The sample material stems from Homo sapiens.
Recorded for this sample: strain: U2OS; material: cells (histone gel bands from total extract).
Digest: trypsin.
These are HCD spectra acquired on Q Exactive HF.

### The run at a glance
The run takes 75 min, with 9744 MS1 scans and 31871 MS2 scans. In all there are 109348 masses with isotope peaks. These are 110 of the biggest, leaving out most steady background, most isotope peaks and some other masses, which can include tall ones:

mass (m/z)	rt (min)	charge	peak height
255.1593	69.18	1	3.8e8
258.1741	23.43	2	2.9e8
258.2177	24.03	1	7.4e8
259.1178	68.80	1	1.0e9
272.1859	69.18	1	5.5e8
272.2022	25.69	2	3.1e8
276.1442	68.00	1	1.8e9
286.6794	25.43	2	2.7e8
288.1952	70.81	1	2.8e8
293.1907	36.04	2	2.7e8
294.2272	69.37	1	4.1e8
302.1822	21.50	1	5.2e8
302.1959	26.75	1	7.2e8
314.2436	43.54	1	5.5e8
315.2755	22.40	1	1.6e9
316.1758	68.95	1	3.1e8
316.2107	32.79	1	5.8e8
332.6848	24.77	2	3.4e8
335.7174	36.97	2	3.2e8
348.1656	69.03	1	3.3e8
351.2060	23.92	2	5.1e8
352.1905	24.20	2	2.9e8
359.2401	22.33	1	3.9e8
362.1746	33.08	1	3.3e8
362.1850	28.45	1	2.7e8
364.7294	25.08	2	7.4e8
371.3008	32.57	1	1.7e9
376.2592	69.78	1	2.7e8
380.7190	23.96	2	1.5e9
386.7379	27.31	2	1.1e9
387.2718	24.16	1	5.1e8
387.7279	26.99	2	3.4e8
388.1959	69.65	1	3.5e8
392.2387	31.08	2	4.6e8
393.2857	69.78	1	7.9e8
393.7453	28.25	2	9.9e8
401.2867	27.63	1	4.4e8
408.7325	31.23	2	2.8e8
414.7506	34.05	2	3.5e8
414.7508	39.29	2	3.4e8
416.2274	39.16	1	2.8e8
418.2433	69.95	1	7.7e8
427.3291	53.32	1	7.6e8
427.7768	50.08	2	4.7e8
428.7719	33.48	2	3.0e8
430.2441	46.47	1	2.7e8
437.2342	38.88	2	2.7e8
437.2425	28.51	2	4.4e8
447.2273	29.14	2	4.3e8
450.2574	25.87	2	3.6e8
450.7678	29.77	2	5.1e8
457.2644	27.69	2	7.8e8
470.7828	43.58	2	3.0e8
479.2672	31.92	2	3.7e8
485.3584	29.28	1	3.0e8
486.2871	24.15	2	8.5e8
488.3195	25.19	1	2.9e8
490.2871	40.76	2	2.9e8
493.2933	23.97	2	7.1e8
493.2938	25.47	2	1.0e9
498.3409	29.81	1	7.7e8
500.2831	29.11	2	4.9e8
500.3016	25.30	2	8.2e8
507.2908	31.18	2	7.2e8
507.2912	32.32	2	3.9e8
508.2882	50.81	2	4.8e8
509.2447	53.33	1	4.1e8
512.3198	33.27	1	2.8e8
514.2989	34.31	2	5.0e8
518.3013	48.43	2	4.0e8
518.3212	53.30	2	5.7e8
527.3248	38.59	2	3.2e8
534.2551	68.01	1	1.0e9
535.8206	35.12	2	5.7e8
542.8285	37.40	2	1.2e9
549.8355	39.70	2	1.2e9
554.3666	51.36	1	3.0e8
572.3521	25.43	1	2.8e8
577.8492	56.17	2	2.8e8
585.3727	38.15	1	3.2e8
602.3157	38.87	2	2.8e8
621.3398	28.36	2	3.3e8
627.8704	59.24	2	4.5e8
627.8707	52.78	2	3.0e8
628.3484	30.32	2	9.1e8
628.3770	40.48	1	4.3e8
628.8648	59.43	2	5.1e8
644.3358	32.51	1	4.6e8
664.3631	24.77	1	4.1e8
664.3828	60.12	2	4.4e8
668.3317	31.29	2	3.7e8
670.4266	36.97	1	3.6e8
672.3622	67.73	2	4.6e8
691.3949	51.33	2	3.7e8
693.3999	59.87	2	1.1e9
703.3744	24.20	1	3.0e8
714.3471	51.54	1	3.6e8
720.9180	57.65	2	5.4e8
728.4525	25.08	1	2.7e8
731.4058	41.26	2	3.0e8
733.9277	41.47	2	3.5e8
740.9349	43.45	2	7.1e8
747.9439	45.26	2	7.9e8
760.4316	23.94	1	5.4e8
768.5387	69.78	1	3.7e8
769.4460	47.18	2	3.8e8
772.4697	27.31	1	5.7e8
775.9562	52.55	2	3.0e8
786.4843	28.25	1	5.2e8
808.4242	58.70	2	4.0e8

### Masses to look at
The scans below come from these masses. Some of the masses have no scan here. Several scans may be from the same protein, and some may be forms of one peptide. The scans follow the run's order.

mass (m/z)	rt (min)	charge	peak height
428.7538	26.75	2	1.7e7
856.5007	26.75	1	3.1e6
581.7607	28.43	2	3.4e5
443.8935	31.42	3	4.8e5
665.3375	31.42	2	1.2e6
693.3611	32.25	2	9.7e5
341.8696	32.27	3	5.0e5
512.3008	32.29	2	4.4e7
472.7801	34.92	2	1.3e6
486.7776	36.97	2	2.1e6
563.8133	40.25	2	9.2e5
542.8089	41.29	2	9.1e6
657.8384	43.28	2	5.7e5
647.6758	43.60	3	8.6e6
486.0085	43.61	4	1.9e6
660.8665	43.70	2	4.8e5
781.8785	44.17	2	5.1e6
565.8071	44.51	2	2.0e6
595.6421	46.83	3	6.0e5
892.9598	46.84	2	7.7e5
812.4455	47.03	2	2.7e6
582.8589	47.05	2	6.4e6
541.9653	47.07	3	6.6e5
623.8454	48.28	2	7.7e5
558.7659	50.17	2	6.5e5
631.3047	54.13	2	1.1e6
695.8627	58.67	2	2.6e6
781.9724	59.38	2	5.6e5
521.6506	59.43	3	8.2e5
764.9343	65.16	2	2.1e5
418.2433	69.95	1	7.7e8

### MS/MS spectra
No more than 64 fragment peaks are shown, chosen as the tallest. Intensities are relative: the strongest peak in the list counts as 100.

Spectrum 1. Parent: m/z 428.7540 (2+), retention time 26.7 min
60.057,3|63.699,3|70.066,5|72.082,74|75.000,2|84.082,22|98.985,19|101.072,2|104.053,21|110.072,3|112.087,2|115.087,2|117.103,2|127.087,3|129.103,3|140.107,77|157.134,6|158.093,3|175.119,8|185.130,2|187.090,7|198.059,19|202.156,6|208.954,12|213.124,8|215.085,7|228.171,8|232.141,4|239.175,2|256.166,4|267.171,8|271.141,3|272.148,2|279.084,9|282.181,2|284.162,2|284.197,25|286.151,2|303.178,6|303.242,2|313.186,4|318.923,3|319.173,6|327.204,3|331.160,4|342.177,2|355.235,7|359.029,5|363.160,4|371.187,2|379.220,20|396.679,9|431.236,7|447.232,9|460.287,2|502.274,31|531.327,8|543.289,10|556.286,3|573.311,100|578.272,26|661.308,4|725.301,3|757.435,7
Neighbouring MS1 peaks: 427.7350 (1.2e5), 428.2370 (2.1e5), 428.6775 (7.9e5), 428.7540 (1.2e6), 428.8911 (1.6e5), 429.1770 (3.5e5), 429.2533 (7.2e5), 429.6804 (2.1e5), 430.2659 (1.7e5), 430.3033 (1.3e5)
Assignments:
72.082: imm(V)
101.072: imm(Q)
112.087: imm(R-NH3)
158.093: y1-NH3
175.119: y1
228.171: K(+56.03)A-CO internal
232.141: y2
256.166: K(+56.03)A internal
267.171: b2-NH3
271.141: AAQ internal
284.197: b2
286.151: y3-NH3
303.178: y3
313.186: b6++
327.204: K(+56.03)AA internal
342.177: AAQA internal
355.235: b3
379.220: y7++
431.236: y4
502.274: y5
556.286: y6-NH3
573.311: y6
757.435: y7
Sequence: VK(+56.03)AAQAGR - 90%
Protein: Serine/threonine-protein kinase VRK1 (VRK1, Q99986)

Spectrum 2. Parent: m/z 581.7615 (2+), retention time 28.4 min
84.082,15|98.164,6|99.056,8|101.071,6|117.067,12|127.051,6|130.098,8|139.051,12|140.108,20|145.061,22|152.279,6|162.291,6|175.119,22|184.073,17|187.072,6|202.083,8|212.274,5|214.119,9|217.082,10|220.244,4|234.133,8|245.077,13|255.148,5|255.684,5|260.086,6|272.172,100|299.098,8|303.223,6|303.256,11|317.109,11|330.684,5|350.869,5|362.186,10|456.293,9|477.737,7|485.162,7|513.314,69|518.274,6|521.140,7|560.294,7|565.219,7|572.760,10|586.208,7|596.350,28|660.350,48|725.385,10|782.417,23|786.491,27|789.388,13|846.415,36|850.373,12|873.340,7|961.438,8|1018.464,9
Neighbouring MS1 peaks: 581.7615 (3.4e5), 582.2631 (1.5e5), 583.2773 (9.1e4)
Assignments:
117.067: a2
127.051: b2-H2O
145.061: b2
175.119: y1
184.073: b3-H2O
187.072: GE internal
202.083: b3
255.148: y2-NH3
260.086: SGD internal
272.172: y2
299.098: b4-H2O
317.109: b4
456.293: y3
485.162: b6-H2O
513.314: y4
572.760: parent-H2O++
586.208: b7-CH4SO
596.350: y5-CH4SO
660.350: y5
782.417: y7-CH4SO
789.388: y6
846.415: y7
873.340: b9-H2O
961.438: y8
1018.464: y9
Sequence: GSGDGEM(+15.99)GK(+56.03)PR - 90%
Protein: GDP-mannose 4,6 dehydratase (GMDS, O60547)

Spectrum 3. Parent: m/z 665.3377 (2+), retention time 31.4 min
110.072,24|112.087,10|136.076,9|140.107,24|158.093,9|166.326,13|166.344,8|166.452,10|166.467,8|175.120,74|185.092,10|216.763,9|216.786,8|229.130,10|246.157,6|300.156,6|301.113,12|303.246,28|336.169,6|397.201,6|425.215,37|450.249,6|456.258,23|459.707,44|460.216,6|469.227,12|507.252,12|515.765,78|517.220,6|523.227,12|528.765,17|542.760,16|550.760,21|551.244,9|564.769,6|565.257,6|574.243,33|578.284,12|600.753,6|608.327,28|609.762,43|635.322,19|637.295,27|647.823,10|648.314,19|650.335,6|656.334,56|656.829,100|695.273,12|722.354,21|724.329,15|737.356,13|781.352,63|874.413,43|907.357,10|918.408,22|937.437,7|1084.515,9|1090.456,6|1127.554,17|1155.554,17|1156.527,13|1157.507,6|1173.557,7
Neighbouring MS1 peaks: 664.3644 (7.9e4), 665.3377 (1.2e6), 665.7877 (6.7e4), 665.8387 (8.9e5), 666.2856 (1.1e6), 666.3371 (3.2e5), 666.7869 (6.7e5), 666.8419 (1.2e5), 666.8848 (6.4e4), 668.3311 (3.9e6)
Assignments:
110.072: imm(H)
112.087: imm(R-NH3)
158.093: y1-NH3
175.120: y1
229.130: y2-NH3
246.157: y2
300.156: b2
397.201: b6++
450.249: y4
456.258: b3
460.216: b8-H2O++
469.227: b8++
507.252: y9-NH3++
515.765: y9++
542.760: b9++
564.769: y10-NH3++
578.284: b10++
608.327: y6
656.334: parent-H2O++
656.829: parent-NH3++
722.354: b5
737.356: y7
874.413: y8
937.437: b8
1084.515: b9
1127.554: y10-H2O
1155.554: b10
Sequence: K(+56.03)DRHEASGFAR - 85%
Protein: Splicing factor 45 (RBM17, Q96I25)

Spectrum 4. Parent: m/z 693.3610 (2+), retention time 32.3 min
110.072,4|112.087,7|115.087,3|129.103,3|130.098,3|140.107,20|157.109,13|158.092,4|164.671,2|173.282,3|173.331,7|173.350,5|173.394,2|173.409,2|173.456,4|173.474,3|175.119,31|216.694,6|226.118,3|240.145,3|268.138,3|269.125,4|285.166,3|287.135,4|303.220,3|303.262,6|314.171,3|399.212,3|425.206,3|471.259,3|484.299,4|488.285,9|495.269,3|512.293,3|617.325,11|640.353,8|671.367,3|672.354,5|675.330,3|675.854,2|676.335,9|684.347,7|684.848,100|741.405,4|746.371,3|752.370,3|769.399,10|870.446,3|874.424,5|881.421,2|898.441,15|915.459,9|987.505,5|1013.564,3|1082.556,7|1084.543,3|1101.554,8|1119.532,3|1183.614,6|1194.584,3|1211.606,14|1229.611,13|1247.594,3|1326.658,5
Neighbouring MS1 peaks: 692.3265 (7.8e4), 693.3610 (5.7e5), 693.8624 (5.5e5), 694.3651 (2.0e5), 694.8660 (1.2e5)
Assignments:
112.087: imm(R-NH3)
157.109: y1-H2O
158.092: y1-NH3
175.119: y1
268.138: b2-NH3
285.166: b2
287.135: y2-NH3
314.171: EK(+56.03) internal
399.212: b3
471.259: y3-NH3
484.299: a4
488.285: y3
495.269: b4-NH3
512.293: b4
617.325: y4
640.353: b5
684.347: parent-H2O++
684.848: parent-NH3++
741.405: a6
746.371: y5
752.370: b6-NH3
769.399: b6
870.446: a7
874.424: y6
881.421: b7-NH3
898.441: b7
987.505: y7
1082.556: b8
1084.543: y8-NH3
1101.554: y8
1183.614: a9
1194.584: b9-NH3
1211.606: b9
1229.611: y9
Sequence: RQNLQEEK(+56.03)ER - 90%
Protein: FAS-associated factor 2 (FAF2, Q96CS3)

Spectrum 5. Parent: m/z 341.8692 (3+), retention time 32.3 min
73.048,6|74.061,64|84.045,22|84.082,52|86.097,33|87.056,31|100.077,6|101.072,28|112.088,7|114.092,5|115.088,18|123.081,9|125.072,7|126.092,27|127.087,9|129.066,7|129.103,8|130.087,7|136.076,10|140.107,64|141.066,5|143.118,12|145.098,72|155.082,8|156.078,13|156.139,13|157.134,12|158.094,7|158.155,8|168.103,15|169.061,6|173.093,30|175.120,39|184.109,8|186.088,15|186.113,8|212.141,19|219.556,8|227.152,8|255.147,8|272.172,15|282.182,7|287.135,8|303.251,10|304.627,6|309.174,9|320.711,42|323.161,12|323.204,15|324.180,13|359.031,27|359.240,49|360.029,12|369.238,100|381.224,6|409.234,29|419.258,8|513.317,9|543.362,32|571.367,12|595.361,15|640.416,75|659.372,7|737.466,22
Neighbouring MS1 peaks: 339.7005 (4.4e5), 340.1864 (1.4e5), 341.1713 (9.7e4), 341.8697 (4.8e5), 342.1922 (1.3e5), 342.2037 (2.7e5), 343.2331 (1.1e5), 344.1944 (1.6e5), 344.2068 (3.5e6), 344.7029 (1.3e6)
Assignments:
74.061: a1
87.056: imm(N)
112.088: imm(R-NH3)
145.098: a2
155.082: b2-H2O
158.094: y1-NH3
173.093: b2
175.120: y1
186.088: AN internal
282.182: PK(+56.03) internal
287.135: b3
320.711: y4++
324.180: b6-H2O++
359.240: y2
369.238: y5++
543.362: y3
640.416: y4
737.466: y5
Sequence: TANPPK(+56.03)K(+56.03)R - 90%
Protein: Serine/threonine-protein phosphatase PP1-beta catalytic subunit (PPP1CB, P62140)

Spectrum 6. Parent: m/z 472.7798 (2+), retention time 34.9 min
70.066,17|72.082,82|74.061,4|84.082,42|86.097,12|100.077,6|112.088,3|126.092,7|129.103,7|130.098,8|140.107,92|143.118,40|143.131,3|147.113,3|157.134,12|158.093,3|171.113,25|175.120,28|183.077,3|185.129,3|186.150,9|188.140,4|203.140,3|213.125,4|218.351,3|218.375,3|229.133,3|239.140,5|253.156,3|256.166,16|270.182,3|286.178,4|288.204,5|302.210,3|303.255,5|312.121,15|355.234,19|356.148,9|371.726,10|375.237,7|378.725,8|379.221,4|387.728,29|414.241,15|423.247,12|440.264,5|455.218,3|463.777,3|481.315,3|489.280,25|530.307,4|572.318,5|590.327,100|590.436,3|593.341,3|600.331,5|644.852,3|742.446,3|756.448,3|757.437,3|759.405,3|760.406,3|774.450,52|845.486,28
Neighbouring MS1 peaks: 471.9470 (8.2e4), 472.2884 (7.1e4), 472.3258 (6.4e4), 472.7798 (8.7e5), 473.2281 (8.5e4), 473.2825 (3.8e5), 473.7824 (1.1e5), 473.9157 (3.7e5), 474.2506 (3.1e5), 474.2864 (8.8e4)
Assignments:
72.082: imm(V)
74.061: imm(T)
86.097: imm(L/I)
112.088: imm(R-NH3)
143.118: a2
158.093: y1-NH3
171.113: b2
175.120: y1
256.166: AK(+56.03) internal
286.178: K(+56.03)T internal
288.204: y2
355.234: b3
375.237: y3
378.725: y6-H2O++
387.728: y6++
414.241: y7-H2O++
423.247: y7++
463.777: parent-H2O++
489.280: y4
572.318: y5-H2O
590.327: y5
774.450: y6
845.486: y7
Sequence: VAK(+56.03)TNSLR - 90%
Protein: Borealin (CDCA8, Q53HL2)

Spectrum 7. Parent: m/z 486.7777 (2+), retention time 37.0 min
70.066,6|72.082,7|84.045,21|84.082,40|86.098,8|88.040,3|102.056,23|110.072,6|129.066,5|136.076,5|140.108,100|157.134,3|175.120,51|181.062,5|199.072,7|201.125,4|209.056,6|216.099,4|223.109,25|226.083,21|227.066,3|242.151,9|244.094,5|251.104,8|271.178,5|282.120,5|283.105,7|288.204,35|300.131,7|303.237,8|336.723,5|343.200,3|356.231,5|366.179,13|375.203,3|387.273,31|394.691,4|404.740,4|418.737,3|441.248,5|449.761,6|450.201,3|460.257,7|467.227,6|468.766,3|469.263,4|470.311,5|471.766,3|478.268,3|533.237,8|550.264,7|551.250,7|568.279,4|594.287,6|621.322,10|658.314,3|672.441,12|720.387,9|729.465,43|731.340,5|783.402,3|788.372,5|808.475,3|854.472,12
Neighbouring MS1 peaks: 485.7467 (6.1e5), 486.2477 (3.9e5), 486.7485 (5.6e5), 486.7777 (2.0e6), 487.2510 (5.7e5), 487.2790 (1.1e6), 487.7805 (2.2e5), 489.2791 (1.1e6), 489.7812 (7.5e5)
Assignments:
72.082: imm(V)
84.045: imm(E-H2O)
86.098: imm(L/I)
102.056: a1
175.120: y1
201.125: TV internal
216.099: a2
226.083: b2-H2O
227.066: b2-NH3
242.151: GK(+56.03) internal
244.094: b2
271.178: y2-NH3
283.105: b3-H2O
288.204: y2
336.723: y5++
343.200: GK(+56.03)T internal
356.231: y6-H2O++
387.273: y3
467.227: b4-H2O
470.311: y4-H2O
478.268: parent-NH3++
568.279: b5-H2O
672.441: y5
729.465: y6
Sequence: ENGK(+56.03)TVIR - 90%
Protein: Proteasome subunit alpha type-4 (PSMA4, P25789)

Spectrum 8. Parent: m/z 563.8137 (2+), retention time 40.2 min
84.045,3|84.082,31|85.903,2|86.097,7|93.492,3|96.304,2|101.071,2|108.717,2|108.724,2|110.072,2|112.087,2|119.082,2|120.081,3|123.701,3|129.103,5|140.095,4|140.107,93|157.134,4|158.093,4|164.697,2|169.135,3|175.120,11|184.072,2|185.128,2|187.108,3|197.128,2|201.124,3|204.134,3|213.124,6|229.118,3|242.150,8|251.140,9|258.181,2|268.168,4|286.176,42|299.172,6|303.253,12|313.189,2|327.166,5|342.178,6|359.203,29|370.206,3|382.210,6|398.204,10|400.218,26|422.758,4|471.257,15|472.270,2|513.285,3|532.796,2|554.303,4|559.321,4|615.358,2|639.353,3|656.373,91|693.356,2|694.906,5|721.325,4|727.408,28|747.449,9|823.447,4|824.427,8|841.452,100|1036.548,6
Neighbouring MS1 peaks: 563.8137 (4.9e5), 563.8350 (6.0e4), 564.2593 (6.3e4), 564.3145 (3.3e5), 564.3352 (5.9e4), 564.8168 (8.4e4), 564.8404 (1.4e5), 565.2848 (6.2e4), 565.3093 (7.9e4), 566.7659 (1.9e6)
Assignments:
86.097: imm(L/I)
112.087: imm(R-NH3)
158.093: y1-NH3
175.120: y1
201.124: SL internal
258.181: a2
268.168: b2-H2O
286.176: b2
299.172: K(+56.03)N internal
342.178: y3-NH3
359.203: y3
370.206: K(+56.03)NA internal
382.210: b3-H2O
400.218: b3
471.257: b4
513.285: y9++
559.321: y5
639.353: y6-NH3
656.373: y6
727.408: y7
823.447: y8-H2O
824.427: y8-NH3
841.452: y8
Sequence: TK(+56.03)NAPSLPSR - 90%
Protein: PALM2-AKAP2 fusion protein (PALM2AKAP2, Q9Y2D5)

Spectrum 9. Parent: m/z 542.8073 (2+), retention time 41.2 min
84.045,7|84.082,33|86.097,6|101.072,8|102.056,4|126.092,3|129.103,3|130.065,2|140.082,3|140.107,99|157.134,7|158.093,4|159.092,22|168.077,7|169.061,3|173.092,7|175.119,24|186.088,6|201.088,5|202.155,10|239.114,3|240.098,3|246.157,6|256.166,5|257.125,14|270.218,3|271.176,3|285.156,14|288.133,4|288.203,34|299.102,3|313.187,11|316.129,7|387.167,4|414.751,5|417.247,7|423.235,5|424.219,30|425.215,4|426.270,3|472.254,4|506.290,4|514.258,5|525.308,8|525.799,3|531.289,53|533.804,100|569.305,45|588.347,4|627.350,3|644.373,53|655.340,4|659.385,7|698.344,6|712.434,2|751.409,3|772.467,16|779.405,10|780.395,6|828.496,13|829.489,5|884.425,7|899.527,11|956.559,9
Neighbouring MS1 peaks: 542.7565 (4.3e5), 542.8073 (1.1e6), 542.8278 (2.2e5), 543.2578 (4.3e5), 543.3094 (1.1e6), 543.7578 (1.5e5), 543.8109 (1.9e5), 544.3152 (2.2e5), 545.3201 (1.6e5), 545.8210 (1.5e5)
Assignments:
84.045: imm(E-H2O)
86.097: imm(L/I)
101.072: a1
102.056: imm(E)
158.093: a2
168.077: b2-H2O
169.061: b2-NH3
175.119: y1
186.088: b2
239.114: b3-H2O
240.098: b3-NH3
256.166: AK(+56.03) internal
257.125: b3
271.176: y2-NH3
288.203: y2
313.187: GAK(+56.03) internal
414.751: y6++
417.247: y3
423.235: b4-H2O
424.219: b4-NH3
426.270: GAK(+56.03)I internal
514.258: y4-NH3
531.289: y4
533.804: parent-H2O++
627.350: y5-NH3
644.373: y5
779.405: b7-H2O
780.395: b7-NH3
828.496: y6
899.527: y7
956.559: y8
Sequence: QGAK(+56.03)INEIR - 90%
Protein: Poly(rC)-binding protein 2 (PCBP2, Q15366)

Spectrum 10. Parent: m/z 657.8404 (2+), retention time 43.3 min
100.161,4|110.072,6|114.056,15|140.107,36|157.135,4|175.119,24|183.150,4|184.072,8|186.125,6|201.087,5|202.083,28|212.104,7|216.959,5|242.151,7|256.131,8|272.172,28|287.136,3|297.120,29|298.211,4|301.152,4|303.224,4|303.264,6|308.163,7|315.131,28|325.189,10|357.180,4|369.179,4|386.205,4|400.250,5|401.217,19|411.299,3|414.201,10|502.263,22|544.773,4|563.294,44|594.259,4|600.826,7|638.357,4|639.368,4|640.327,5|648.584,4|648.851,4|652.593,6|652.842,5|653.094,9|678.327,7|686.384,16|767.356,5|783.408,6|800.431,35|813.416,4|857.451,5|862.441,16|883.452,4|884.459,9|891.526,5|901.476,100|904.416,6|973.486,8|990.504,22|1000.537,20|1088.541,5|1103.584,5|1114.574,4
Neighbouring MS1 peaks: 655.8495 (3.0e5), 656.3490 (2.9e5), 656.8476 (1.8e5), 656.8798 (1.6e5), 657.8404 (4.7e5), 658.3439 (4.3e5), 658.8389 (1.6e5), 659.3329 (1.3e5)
Assignments:
175.119: y1
212.104: b2
308.163: b3-NH3
325.189: b3
563.294: y4
600.826: y9++
638.357: PLQK(+56.03)D internal
678.327: y5
862.441: y6
973.486: y7-NH3
990.504: y7
1103.584: y8
Sequence: NPLQK(+56.03)DPQYR - 90%
Protein: Protein phosphatase 1 regulatory subunit 7 (PPP1R7, Q15435)

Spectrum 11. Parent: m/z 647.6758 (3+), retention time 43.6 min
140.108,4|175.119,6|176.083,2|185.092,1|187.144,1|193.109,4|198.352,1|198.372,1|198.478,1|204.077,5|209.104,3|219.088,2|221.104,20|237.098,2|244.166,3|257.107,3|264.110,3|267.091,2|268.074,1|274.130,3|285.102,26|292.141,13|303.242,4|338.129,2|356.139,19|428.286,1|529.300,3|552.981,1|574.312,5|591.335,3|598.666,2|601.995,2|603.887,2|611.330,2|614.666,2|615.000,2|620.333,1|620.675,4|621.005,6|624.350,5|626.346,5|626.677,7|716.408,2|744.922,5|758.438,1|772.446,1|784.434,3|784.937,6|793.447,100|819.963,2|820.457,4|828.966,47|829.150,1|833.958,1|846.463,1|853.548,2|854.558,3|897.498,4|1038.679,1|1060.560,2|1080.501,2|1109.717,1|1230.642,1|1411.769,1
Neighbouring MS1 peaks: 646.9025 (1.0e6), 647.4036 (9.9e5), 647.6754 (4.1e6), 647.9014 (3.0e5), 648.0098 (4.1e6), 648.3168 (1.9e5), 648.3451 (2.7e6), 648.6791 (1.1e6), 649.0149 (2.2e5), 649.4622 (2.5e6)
Assignments:
175.119: y1
209.104: HA internal
221.104: b2-CH4SO
257.107: a2
267.091: b2-H2O
285.102: b2
292.141: b3-CH4SO
338.129: b3-H2O
356.139: b3
529.300: y14+++
552.981: y15+++
574.312: y4-NH3
591.335: y4
598.666: y16+++
624.350: y11++
626.346: parent-CH4SO+++
626.677: parent-CH4SO+++ isotope
716.408: y12++
744.922: y13++
758.438: y6-NH3
784.434: y14-H2O++
784.937: y14-NH3++
793.447: y14++
819.963: y15-H2O++
820.457: y15-NH3++
828.966: y15++
897.498: y16++
1060.560: y9-NH3
Sequence: M(+15.99)HAPGK(+56.03)GLSQSALPYRR - 90%
Protein: Small ribosomal subunit protein uS15 (RPS13, P62277)

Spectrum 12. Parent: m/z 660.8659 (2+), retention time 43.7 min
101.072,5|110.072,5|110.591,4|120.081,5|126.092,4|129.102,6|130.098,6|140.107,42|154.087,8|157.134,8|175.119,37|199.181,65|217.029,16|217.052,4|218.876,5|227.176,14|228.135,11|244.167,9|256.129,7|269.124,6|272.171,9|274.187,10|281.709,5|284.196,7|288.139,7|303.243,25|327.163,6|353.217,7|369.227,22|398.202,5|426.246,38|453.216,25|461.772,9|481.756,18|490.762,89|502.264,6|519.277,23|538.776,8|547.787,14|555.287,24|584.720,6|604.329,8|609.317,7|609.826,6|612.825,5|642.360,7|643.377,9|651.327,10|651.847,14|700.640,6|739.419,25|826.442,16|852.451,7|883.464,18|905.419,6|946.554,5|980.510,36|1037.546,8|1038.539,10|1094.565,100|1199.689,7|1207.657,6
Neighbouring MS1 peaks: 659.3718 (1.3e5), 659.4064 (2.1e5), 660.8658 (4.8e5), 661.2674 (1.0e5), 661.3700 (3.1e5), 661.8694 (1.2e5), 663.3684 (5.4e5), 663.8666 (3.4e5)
Assignments:
175.119: y1
199.181: a2
227.176: b2
228.135: LGG internal
269.124: GGPG internal
272.171: y2
284.196: b3
369.227: y3
426.246: y4
481.756: y9-H2O++
490.762: y9++
519.277: y10++
538.776: y11-H2O++
547.787: y11++
555.287: y5
604.329: y12++
739.419: y6
826.442: y7
883.464: y8
980.510: y9
1037.546: y10
1094.565: y11
1207.657: y12
Sequence: LLGGPGSK(+56.03)EGPPR - 90%
Protein: (3R)-3-hydroxyacyl-CoA dehydrogenase (HSD17B8, Q92506)

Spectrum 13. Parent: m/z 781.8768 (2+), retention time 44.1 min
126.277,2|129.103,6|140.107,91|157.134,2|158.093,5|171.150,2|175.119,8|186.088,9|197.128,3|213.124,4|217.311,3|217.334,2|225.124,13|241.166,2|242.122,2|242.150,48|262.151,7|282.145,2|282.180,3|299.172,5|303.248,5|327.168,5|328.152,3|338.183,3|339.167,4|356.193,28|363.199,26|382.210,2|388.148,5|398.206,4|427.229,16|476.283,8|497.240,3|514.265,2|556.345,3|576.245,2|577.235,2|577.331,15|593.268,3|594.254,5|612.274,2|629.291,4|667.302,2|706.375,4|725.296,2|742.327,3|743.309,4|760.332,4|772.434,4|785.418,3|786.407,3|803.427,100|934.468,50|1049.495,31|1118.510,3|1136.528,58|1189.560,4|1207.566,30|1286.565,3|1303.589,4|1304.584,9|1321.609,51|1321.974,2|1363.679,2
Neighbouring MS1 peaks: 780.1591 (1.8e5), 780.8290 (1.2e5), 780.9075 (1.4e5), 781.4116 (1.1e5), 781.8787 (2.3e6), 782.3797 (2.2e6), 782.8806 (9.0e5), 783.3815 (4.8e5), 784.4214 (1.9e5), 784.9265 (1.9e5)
Assignments:
158.093: y1-NH3
175.119: y1
186.088: NA internal
225.124: b2-NH3
242.150: b2
262.151: y2
299.172: K(+56.03)N internal
328.152: PET internal
338.183: b3-H2O
339.167: b3-NH3
356.193: b3
363.199: y3
388.148: NASD internal
427.229: b4
476.283: y4
497.240: b5-NH3
514.265: b5
577.331: y5
629.291: b6
706.375: y6
742.327: b7-H2O
743.309: b7-NH3
760.332: b7
785.418: y7-H2O
786.407: y7-NH3
803.427: y7
934.468: y8
1049.495: y9
1118.510: y10-H2O
1136.528: y10
1189.560: y11-H2O
1207.566: y11
1303.589: y12-H2O
1304.584: y12-NH3
1321.609: y12
Sequence: GK(+56.03)NASDMPETITSR - 90%
Protein: Signal peptide peptidase (HM13, Q8TCT9)

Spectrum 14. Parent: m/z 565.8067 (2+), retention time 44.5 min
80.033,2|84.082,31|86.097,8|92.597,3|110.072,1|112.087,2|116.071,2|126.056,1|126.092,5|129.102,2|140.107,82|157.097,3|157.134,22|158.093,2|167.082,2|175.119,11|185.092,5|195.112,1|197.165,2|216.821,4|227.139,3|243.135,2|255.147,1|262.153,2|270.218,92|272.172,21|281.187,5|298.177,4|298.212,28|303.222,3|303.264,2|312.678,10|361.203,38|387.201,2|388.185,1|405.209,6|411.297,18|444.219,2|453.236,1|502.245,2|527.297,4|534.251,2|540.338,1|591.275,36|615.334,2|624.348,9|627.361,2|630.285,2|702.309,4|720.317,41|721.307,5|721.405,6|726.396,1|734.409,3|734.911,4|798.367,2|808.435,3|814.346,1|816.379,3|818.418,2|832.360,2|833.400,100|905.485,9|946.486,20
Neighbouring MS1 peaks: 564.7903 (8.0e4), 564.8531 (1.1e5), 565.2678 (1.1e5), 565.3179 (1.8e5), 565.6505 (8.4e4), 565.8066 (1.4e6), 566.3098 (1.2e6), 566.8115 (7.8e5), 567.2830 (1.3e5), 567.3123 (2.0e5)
Assignments:
86.097: imm(L/I)
112.087: imm(R-NH3)
157.134: a1
158.093: y1-NH3
175.119: y1
243.135: LE internal
270.218: a2
281.187: b2-NH3
298.212: b2
387.201: y3-H2O
388.185: y3-NH3
405.209: y3
411.297: b3
534.251: y4
540.338: b4
591.275: y5
702.309: y6-H2O
720.317: y6
816.379: y7-NH3
833.400: y7
946.486: y8
Sequence: K(+56.03)LLEGEETR - 90%
Protein: Alpha-internexin (INA, Q16352) (or a close relative)

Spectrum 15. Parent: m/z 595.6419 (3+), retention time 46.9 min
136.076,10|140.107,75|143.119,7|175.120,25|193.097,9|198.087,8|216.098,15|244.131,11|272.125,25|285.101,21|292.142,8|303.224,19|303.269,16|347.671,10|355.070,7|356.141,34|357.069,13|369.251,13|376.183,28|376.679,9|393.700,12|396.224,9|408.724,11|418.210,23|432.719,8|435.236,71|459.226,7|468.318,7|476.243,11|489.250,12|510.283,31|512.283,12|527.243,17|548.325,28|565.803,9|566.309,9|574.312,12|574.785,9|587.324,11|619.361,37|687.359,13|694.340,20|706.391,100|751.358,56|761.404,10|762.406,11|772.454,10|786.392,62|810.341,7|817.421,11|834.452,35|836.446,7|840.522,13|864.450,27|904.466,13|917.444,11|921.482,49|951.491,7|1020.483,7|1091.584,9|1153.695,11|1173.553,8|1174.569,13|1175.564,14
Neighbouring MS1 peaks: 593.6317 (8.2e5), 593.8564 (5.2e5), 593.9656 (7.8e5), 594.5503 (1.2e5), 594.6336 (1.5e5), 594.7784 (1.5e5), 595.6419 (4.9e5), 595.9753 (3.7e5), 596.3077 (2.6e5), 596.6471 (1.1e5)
Compared with scan 11, this peptide measures about 156.10 Da lighter. Recurring here: that scan's b2, b3 and y1. Moved by the same mass: that scan's y4 to 435.236 (y3 here).
Assignments:
136.076: imm(Y)
175.120: y1
198.087: SQ-H2O internal
216.098: SQ internal
285.101: b2
292.142: b3-CH4SO
347.671: b6++
356.141: b3
376.183: b7++
396.224: PGK(+56.03)G internal
408.724: y7-H2O++
418.210: y3-NH3
432.719: b8++
435.236: y3
476.243: b9++
548.325: y4
574.312: parent-CH4SO+++
574.785: b11-H2O++
619.361: y5
687.359: b7-CH4SO
694.340: b6
706.391: y6
751.358: b7
817.421: y7-NH3
834.452: y7
836.446: a8
864.450: b8
904.466: y8-NH3
921.482: y8
1091.584: y10
Sequence: M(+15.99)HAPGK(+56.03)GLSQSALPYR - 90%
Protein: Small ribosomal subunit protein uS15 (RPS13, P62277)

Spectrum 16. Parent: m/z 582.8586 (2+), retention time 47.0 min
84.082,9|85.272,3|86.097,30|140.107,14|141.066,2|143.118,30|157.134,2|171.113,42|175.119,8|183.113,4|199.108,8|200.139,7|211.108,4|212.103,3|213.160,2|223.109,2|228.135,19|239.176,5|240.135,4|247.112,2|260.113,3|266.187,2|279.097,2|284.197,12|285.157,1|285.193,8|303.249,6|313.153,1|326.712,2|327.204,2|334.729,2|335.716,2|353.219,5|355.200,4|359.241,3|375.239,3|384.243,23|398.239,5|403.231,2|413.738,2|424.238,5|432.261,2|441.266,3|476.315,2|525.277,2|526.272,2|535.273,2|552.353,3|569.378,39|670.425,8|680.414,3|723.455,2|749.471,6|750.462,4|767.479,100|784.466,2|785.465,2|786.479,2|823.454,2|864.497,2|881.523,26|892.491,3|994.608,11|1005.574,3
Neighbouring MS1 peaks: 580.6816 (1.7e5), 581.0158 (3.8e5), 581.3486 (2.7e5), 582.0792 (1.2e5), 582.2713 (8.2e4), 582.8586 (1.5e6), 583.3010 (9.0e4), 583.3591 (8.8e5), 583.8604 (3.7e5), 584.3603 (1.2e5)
Assignments:
86.097: imm(L/I)
143.118: a2
171.113: b2
175.119: y1
199.108: PT internal
200.139: LN-CO internal
212.103: NP internal
213.160: VL internal
228.135: LN internal
266.187: b3-H2O
284.197: b3
313.153: NPT internal
326.712: y5-H2O++
327.204: y5-NH3++
335.716: y5++
359.241: y2
375.239: y6-H2O++
384.243: y6++
398.239: b4
432.261: y7-H2O++
441.266: y7++
552.353: y4-NH3
569.378: y4
670.425: y5
749.471: y6-H2O
767.479: y6
864.497: y7-NH3
881.523: y7
994.608: y8
Sequence: AVLNPTPIK(+56.03)R - 90%
Protein: Rho-related GTP-binding protein RhoG (RHOG, P84095)

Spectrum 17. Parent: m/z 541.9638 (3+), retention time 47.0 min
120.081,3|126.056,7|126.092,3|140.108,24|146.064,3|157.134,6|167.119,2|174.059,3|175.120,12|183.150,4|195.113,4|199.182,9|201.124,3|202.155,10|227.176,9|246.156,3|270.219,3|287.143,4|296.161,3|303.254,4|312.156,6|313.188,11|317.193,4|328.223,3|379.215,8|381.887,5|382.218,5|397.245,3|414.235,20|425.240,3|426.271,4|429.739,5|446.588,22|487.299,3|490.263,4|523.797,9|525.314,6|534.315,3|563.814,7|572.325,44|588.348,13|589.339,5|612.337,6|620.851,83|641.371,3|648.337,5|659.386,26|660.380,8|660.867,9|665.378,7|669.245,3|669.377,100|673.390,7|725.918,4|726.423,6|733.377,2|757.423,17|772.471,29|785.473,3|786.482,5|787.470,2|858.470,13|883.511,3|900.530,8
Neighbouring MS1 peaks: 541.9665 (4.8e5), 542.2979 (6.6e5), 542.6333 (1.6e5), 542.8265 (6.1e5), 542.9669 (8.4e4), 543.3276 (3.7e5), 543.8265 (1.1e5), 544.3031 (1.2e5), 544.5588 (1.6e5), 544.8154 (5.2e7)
Assignments:
146.064: a1
167.119: PP-CO internal
174.059: b1
175.120: y1
195.113: PP internal
246.156: y2
287.143: b2
382.218: PRQ internal
414.235: y11+++
446.588: y12+++
523.797: y9++
563.814: y10-NH3++
572.325: y10++
612.337: y11-NH3++
620.851: y11++
660.867: y12-NH3++
665.378: y6
669.377: y12++
725.918: y13++
726.423: y13++ isotope
Sequence: (+42.01)-MLPPPPRQPPPQAR - 99%
Protein: MARVEL domain-containing protein 1 (MARVELD1, Q9BSK0)

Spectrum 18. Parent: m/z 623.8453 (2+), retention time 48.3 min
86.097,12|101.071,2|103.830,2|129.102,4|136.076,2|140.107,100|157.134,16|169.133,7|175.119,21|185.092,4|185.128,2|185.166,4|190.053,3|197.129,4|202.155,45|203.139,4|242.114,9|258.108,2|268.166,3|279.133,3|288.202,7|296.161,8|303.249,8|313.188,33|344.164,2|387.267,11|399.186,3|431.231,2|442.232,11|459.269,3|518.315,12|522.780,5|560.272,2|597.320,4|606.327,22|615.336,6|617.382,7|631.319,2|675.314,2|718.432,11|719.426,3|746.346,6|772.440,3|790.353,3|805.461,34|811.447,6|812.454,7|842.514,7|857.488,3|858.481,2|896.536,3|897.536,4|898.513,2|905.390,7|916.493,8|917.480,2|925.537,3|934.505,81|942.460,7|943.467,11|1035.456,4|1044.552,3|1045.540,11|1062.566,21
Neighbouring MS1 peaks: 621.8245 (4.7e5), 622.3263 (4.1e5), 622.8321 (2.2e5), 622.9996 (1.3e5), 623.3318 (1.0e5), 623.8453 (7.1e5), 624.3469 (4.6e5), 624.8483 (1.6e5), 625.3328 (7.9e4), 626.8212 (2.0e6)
Assignments:
86.097: imm(L/I)
101.071: imm(Q)
157.134: a1
175.119: y1
258.108: QE internal
288.202: y2
296.161: b2-NH3
313.188: b2
431.231: TVMV internal
442.232: b3
518.315: y4
522.780: y9-H2O++
615.336: parent-NH3++
617.382: y5
718.432: y6
805.461: y7
916.493: y8-H2O
917.480: y8-NH3
934.505: y8
942.460: b8-NH3
1044.552: y9-H2O
1045.540: y9-NH3
1062.566: y9
Sequence: K(+56.03)QESTVMVLR - 85%
Protein: Poly(U)-binding-splicing factor PUF60 (PUF60, Q9UHX1)

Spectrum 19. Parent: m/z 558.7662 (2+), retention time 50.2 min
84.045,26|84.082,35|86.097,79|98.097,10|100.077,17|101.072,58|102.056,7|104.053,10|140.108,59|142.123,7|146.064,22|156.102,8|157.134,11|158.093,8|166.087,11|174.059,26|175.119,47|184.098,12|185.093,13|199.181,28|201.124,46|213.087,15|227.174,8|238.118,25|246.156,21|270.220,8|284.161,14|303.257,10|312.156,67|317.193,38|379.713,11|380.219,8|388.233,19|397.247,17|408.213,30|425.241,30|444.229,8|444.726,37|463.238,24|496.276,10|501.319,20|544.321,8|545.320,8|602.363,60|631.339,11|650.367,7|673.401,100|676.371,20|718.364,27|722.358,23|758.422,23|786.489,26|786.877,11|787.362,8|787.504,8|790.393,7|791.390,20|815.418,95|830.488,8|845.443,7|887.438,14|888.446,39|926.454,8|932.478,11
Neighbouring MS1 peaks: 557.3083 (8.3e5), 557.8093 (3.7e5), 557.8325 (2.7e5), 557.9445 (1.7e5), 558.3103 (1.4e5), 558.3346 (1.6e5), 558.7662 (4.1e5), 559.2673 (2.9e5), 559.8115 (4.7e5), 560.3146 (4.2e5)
Assignments:
84.045: imm(Q-NH3)
101.072: imm(Q)
104.053: imm(M)
146.064: a1
158.093: y1-NH3
174.059: b1
175.119: y1
246.156: y2
317.193: y3
388.233: y4
408.213: y8++
463.238: y9-H2O++
631.339: y6
718.364: y7
815.418: y8
926.454: y9-NH3
Sequence: (+42.01)-MQPSGWAAAR - 99%
Protein: Protein mono-ADP-ribosyltransferase PARP16 (PARP16, Q8N5Y8)

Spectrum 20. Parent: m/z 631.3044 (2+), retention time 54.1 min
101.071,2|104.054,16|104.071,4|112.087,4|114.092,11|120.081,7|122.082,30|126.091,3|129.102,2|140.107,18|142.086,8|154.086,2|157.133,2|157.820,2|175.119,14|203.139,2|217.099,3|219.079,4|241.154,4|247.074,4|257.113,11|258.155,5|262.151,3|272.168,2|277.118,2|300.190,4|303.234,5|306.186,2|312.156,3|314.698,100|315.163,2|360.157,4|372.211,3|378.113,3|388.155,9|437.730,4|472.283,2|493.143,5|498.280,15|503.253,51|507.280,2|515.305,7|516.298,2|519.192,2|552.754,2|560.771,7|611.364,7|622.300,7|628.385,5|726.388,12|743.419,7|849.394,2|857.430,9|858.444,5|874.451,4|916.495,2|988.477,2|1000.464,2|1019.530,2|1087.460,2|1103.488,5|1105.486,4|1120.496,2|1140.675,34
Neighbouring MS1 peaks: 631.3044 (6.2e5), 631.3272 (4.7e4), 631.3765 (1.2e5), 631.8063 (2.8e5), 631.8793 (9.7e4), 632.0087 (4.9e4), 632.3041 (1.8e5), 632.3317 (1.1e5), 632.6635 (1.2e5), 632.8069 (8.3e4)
Assignments:
104.054: imm(M)
112.087: imm(R-NH3)
114.092: a1
142.086: b1
175.119: y1
219.079: DM-CO internal
247.074: DM internal
257.113: b2
262.151: y2
306.186: y5-NH3++
314.698: y5++
360.157: a3
372.211: y6++
378.113: DMM internal
388.155: b3
437.730: y7++
493.143: DMMD internal
498.280: y4-NH3
503.253: y8++
515.305: y4
519.192: b4
560.771: y9++
611.364: y5-NH3
622.300: parent-H2O++
628.385: y5
726.388: y6-NH3
743.419: y6
857.430: y7-NH3
874.451: y7
988.477: y8-NH3
1000.464: b8
1103.488: y9-NH3
Sequence: (+42.01)-VDMMDLPRSR - 99%
Protein: Replication protein A 14 kDa subunit (RPA3, P35244)

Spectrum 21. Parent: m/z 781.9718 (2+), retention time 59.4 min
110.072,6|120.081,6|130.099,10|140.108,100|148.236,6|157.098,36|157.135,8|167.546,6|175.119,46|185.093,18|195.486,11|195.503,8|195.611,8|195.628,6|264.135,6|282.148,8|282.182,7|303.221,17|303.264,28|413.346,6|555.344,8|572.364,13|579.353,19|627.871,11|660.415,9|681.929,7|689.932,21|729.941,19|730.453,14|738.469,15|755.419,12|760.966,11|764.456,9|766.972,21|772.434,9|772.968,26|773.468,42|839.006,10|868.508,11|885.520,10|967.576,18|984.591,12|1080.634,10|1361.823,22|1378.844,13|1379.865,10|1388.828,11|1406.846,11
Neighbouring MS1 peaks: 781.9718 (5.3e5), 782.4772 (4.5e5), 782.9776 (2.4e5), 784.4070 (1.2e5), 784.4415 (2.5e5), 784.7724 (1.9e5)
Assignments:
157.098: a2
175.119: y1
185.093: b2
264.135: b3-H2O
282.148: b3
555.344: y4-NH3
572.364: y4
579.353: b5
660.415: b6-H2O
689.932: y11++
729.941: y12-NH3++
738.469: y12++
755.419: y6-NH3
772.434: y6
772.968: parent-H2O++
773.468: parent-NH3++
868.508: y7-NH3
885.520: y7
967.576: y8-NH3
984.591: y8
1361.823: y11-NH3
1378.844: y11
1388.828: b12
Sequence: SPPLK(+56.03)VLAEQLRR - 90%
Protein: RecQ-mediated genome instability protein 2 (RMI2, Q96E14)

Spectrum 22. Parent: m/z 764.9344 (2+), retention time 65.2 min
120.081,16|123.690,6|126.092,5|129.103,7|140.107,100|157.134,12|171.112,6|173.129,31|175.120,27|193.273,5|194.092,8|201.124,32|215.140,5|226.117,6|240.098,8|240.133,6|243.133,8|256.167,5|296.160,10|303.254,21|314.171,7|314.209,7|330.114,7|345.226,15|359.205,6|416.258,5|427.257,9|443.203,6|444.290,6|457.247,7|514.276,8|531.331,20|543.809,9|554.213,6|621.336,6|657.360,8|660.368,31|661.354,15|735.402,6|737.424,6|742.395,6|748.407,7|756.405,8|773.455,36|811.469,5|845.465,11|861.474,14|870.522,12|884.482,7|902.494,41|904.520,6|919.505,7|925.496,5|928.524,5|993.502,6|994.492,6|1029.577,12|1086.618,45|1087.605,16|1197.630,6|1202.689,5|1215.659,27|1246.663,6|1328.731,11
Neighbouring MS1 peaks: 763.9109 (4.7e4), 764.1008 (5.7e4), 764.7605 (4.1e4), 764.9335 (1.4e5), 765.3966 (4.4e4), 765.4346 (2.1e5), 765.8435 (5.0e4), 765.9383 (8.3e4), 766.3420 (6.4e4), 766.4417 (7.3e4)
Assignments:
171.112: GI internal
173.129: a2
175.120: y1
201.124: b2
215.140: LE-CO internal
243.133: LE internal
296.160: EK(+56.03)-H2O internal
314.171: EK(+56.03) internal
314.209: b3
345.226: y3
427.257: LEK(+56.03) internal
444.290: y4
531.331: y5
543.809: y9++
621.336: b11++
660.368: y6
756.405: b6
773.455: y7
884.482: y8-H2O
902.494: y8
1086.618: y9
1197.630: y10-H2O
1215.659: y10
1328.731: y11
Sequence: SLLEK(+56.03)ELESVGIR - 90%
Protein: Developmentally-regulated GTP-binding protein 2 (DRG2, P55039)

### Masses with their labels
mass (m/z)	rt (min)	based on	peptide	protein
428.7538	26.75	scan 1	VK(+56.03)AAQAGR	VRK1
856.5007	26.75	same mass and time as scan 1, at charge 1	VK(+56.03)AAQAGR	VRK1
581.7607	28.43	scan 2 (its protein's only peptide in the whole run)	GSGDGEM(+15.99)GK(+56.03)PR	GMDS (rests on one peptide)
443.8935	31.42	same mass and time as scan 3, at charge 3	K(+56.03)DRHEASGFAR	RBM17
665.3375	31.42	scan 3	K(+56.03)DRHEASGFAR	RBM17
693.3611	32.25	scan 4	RQNLQEEK(+56.03)ER	FAF2
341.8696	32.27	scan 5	TANPPK(+56.03)K(+56.03)R	PPP1CB
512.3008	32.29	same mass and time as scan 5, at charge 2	TANPPK(+56.03)K(+56.03)R	PPP1CB
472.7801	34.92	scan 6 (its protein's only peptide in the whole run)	VAK(+56.03)TNSLR	CDCA8 (rests on one peptide)
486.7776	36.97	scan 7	ENGK(+56.03)TVIR	PSMA4
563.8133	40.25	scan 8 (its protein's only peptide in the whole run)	TK(+56.03)NAPSLPSR	PALM2AKAP2 (rests on one peptide)
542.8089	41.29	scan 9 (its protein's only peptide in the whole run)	QGAK(+56.03)INEIR	PCBP2 (rests on one peptide)
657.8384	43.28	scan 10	NPLQK(+56.03)DPQYR	PPP1R7
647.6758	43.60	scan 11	M(+15.99)HAPGK(+56.03)GLSQSALPYRR	RPS13
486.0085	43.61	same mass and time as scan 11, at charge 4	M(+15.99)HAPGK(+56.03)GLSQSALPYRR	RPS13
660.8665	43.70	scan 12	LLGGPGSK(+56.03)EGPPR	HSD17B8
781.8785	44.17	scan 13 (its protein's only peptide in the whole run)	GK(+56.03)NASDMPETITSR	HM13 (rests on one peptide)
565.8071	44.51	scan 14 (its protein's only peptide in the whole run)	K(+56.03)LLEGEETR	INA (or a close relative) (rests on one peptide)
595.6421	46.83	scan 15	M(+15.99)HAPGK(+56.03)GLSQSALPYR	RPS13
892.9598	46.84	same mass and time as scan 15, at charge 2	M(+15.99)HAPGK(+56.03)GLSQSALPYR	RPS13
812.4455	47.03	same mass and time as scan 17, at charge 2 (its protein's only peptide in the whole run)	(+42.01)-MLPPPPRQPPPQAR	MARVELD1 (rests on one peptide)
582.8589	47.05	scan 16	AVLNPTPIK(+56.03)R	RHOG
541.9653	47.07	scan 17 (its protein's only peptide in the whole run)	(+42.01)-MLPPPPRQPPPQAR	MARVELD1 (rests on one peptide)
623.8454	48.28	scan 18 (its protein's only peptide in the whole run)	K(+56.03)QESTVMVLR	PUF60 (rests on one peptide)
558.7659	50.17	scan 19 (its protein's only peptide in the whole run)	(+42.01)-MQPSGWAAAR	PARP16 (rests on one peptide)
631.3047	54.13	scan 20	(+42.01)-VDMMDLPRSR	RPA3
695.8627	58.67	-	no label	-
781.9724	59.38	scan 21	SPPLK(+56.03)VLAEQLRR	RMI2
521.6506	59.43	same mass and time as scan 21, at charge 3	SPPLK(+56.03)VLAEQLRR	RMI2
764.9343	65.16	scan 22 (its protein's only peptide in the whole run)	SLLEK(+56.03)ELESVGIR	DRG2 (rests on one peptide)
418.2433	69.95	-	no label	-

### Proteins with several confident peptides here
- Scans 11 and 15: 2 peptides of Small ribosomal subunit protein uS15 (RPS13, P62277). These scans cover residues 4-20 of its 151 residues.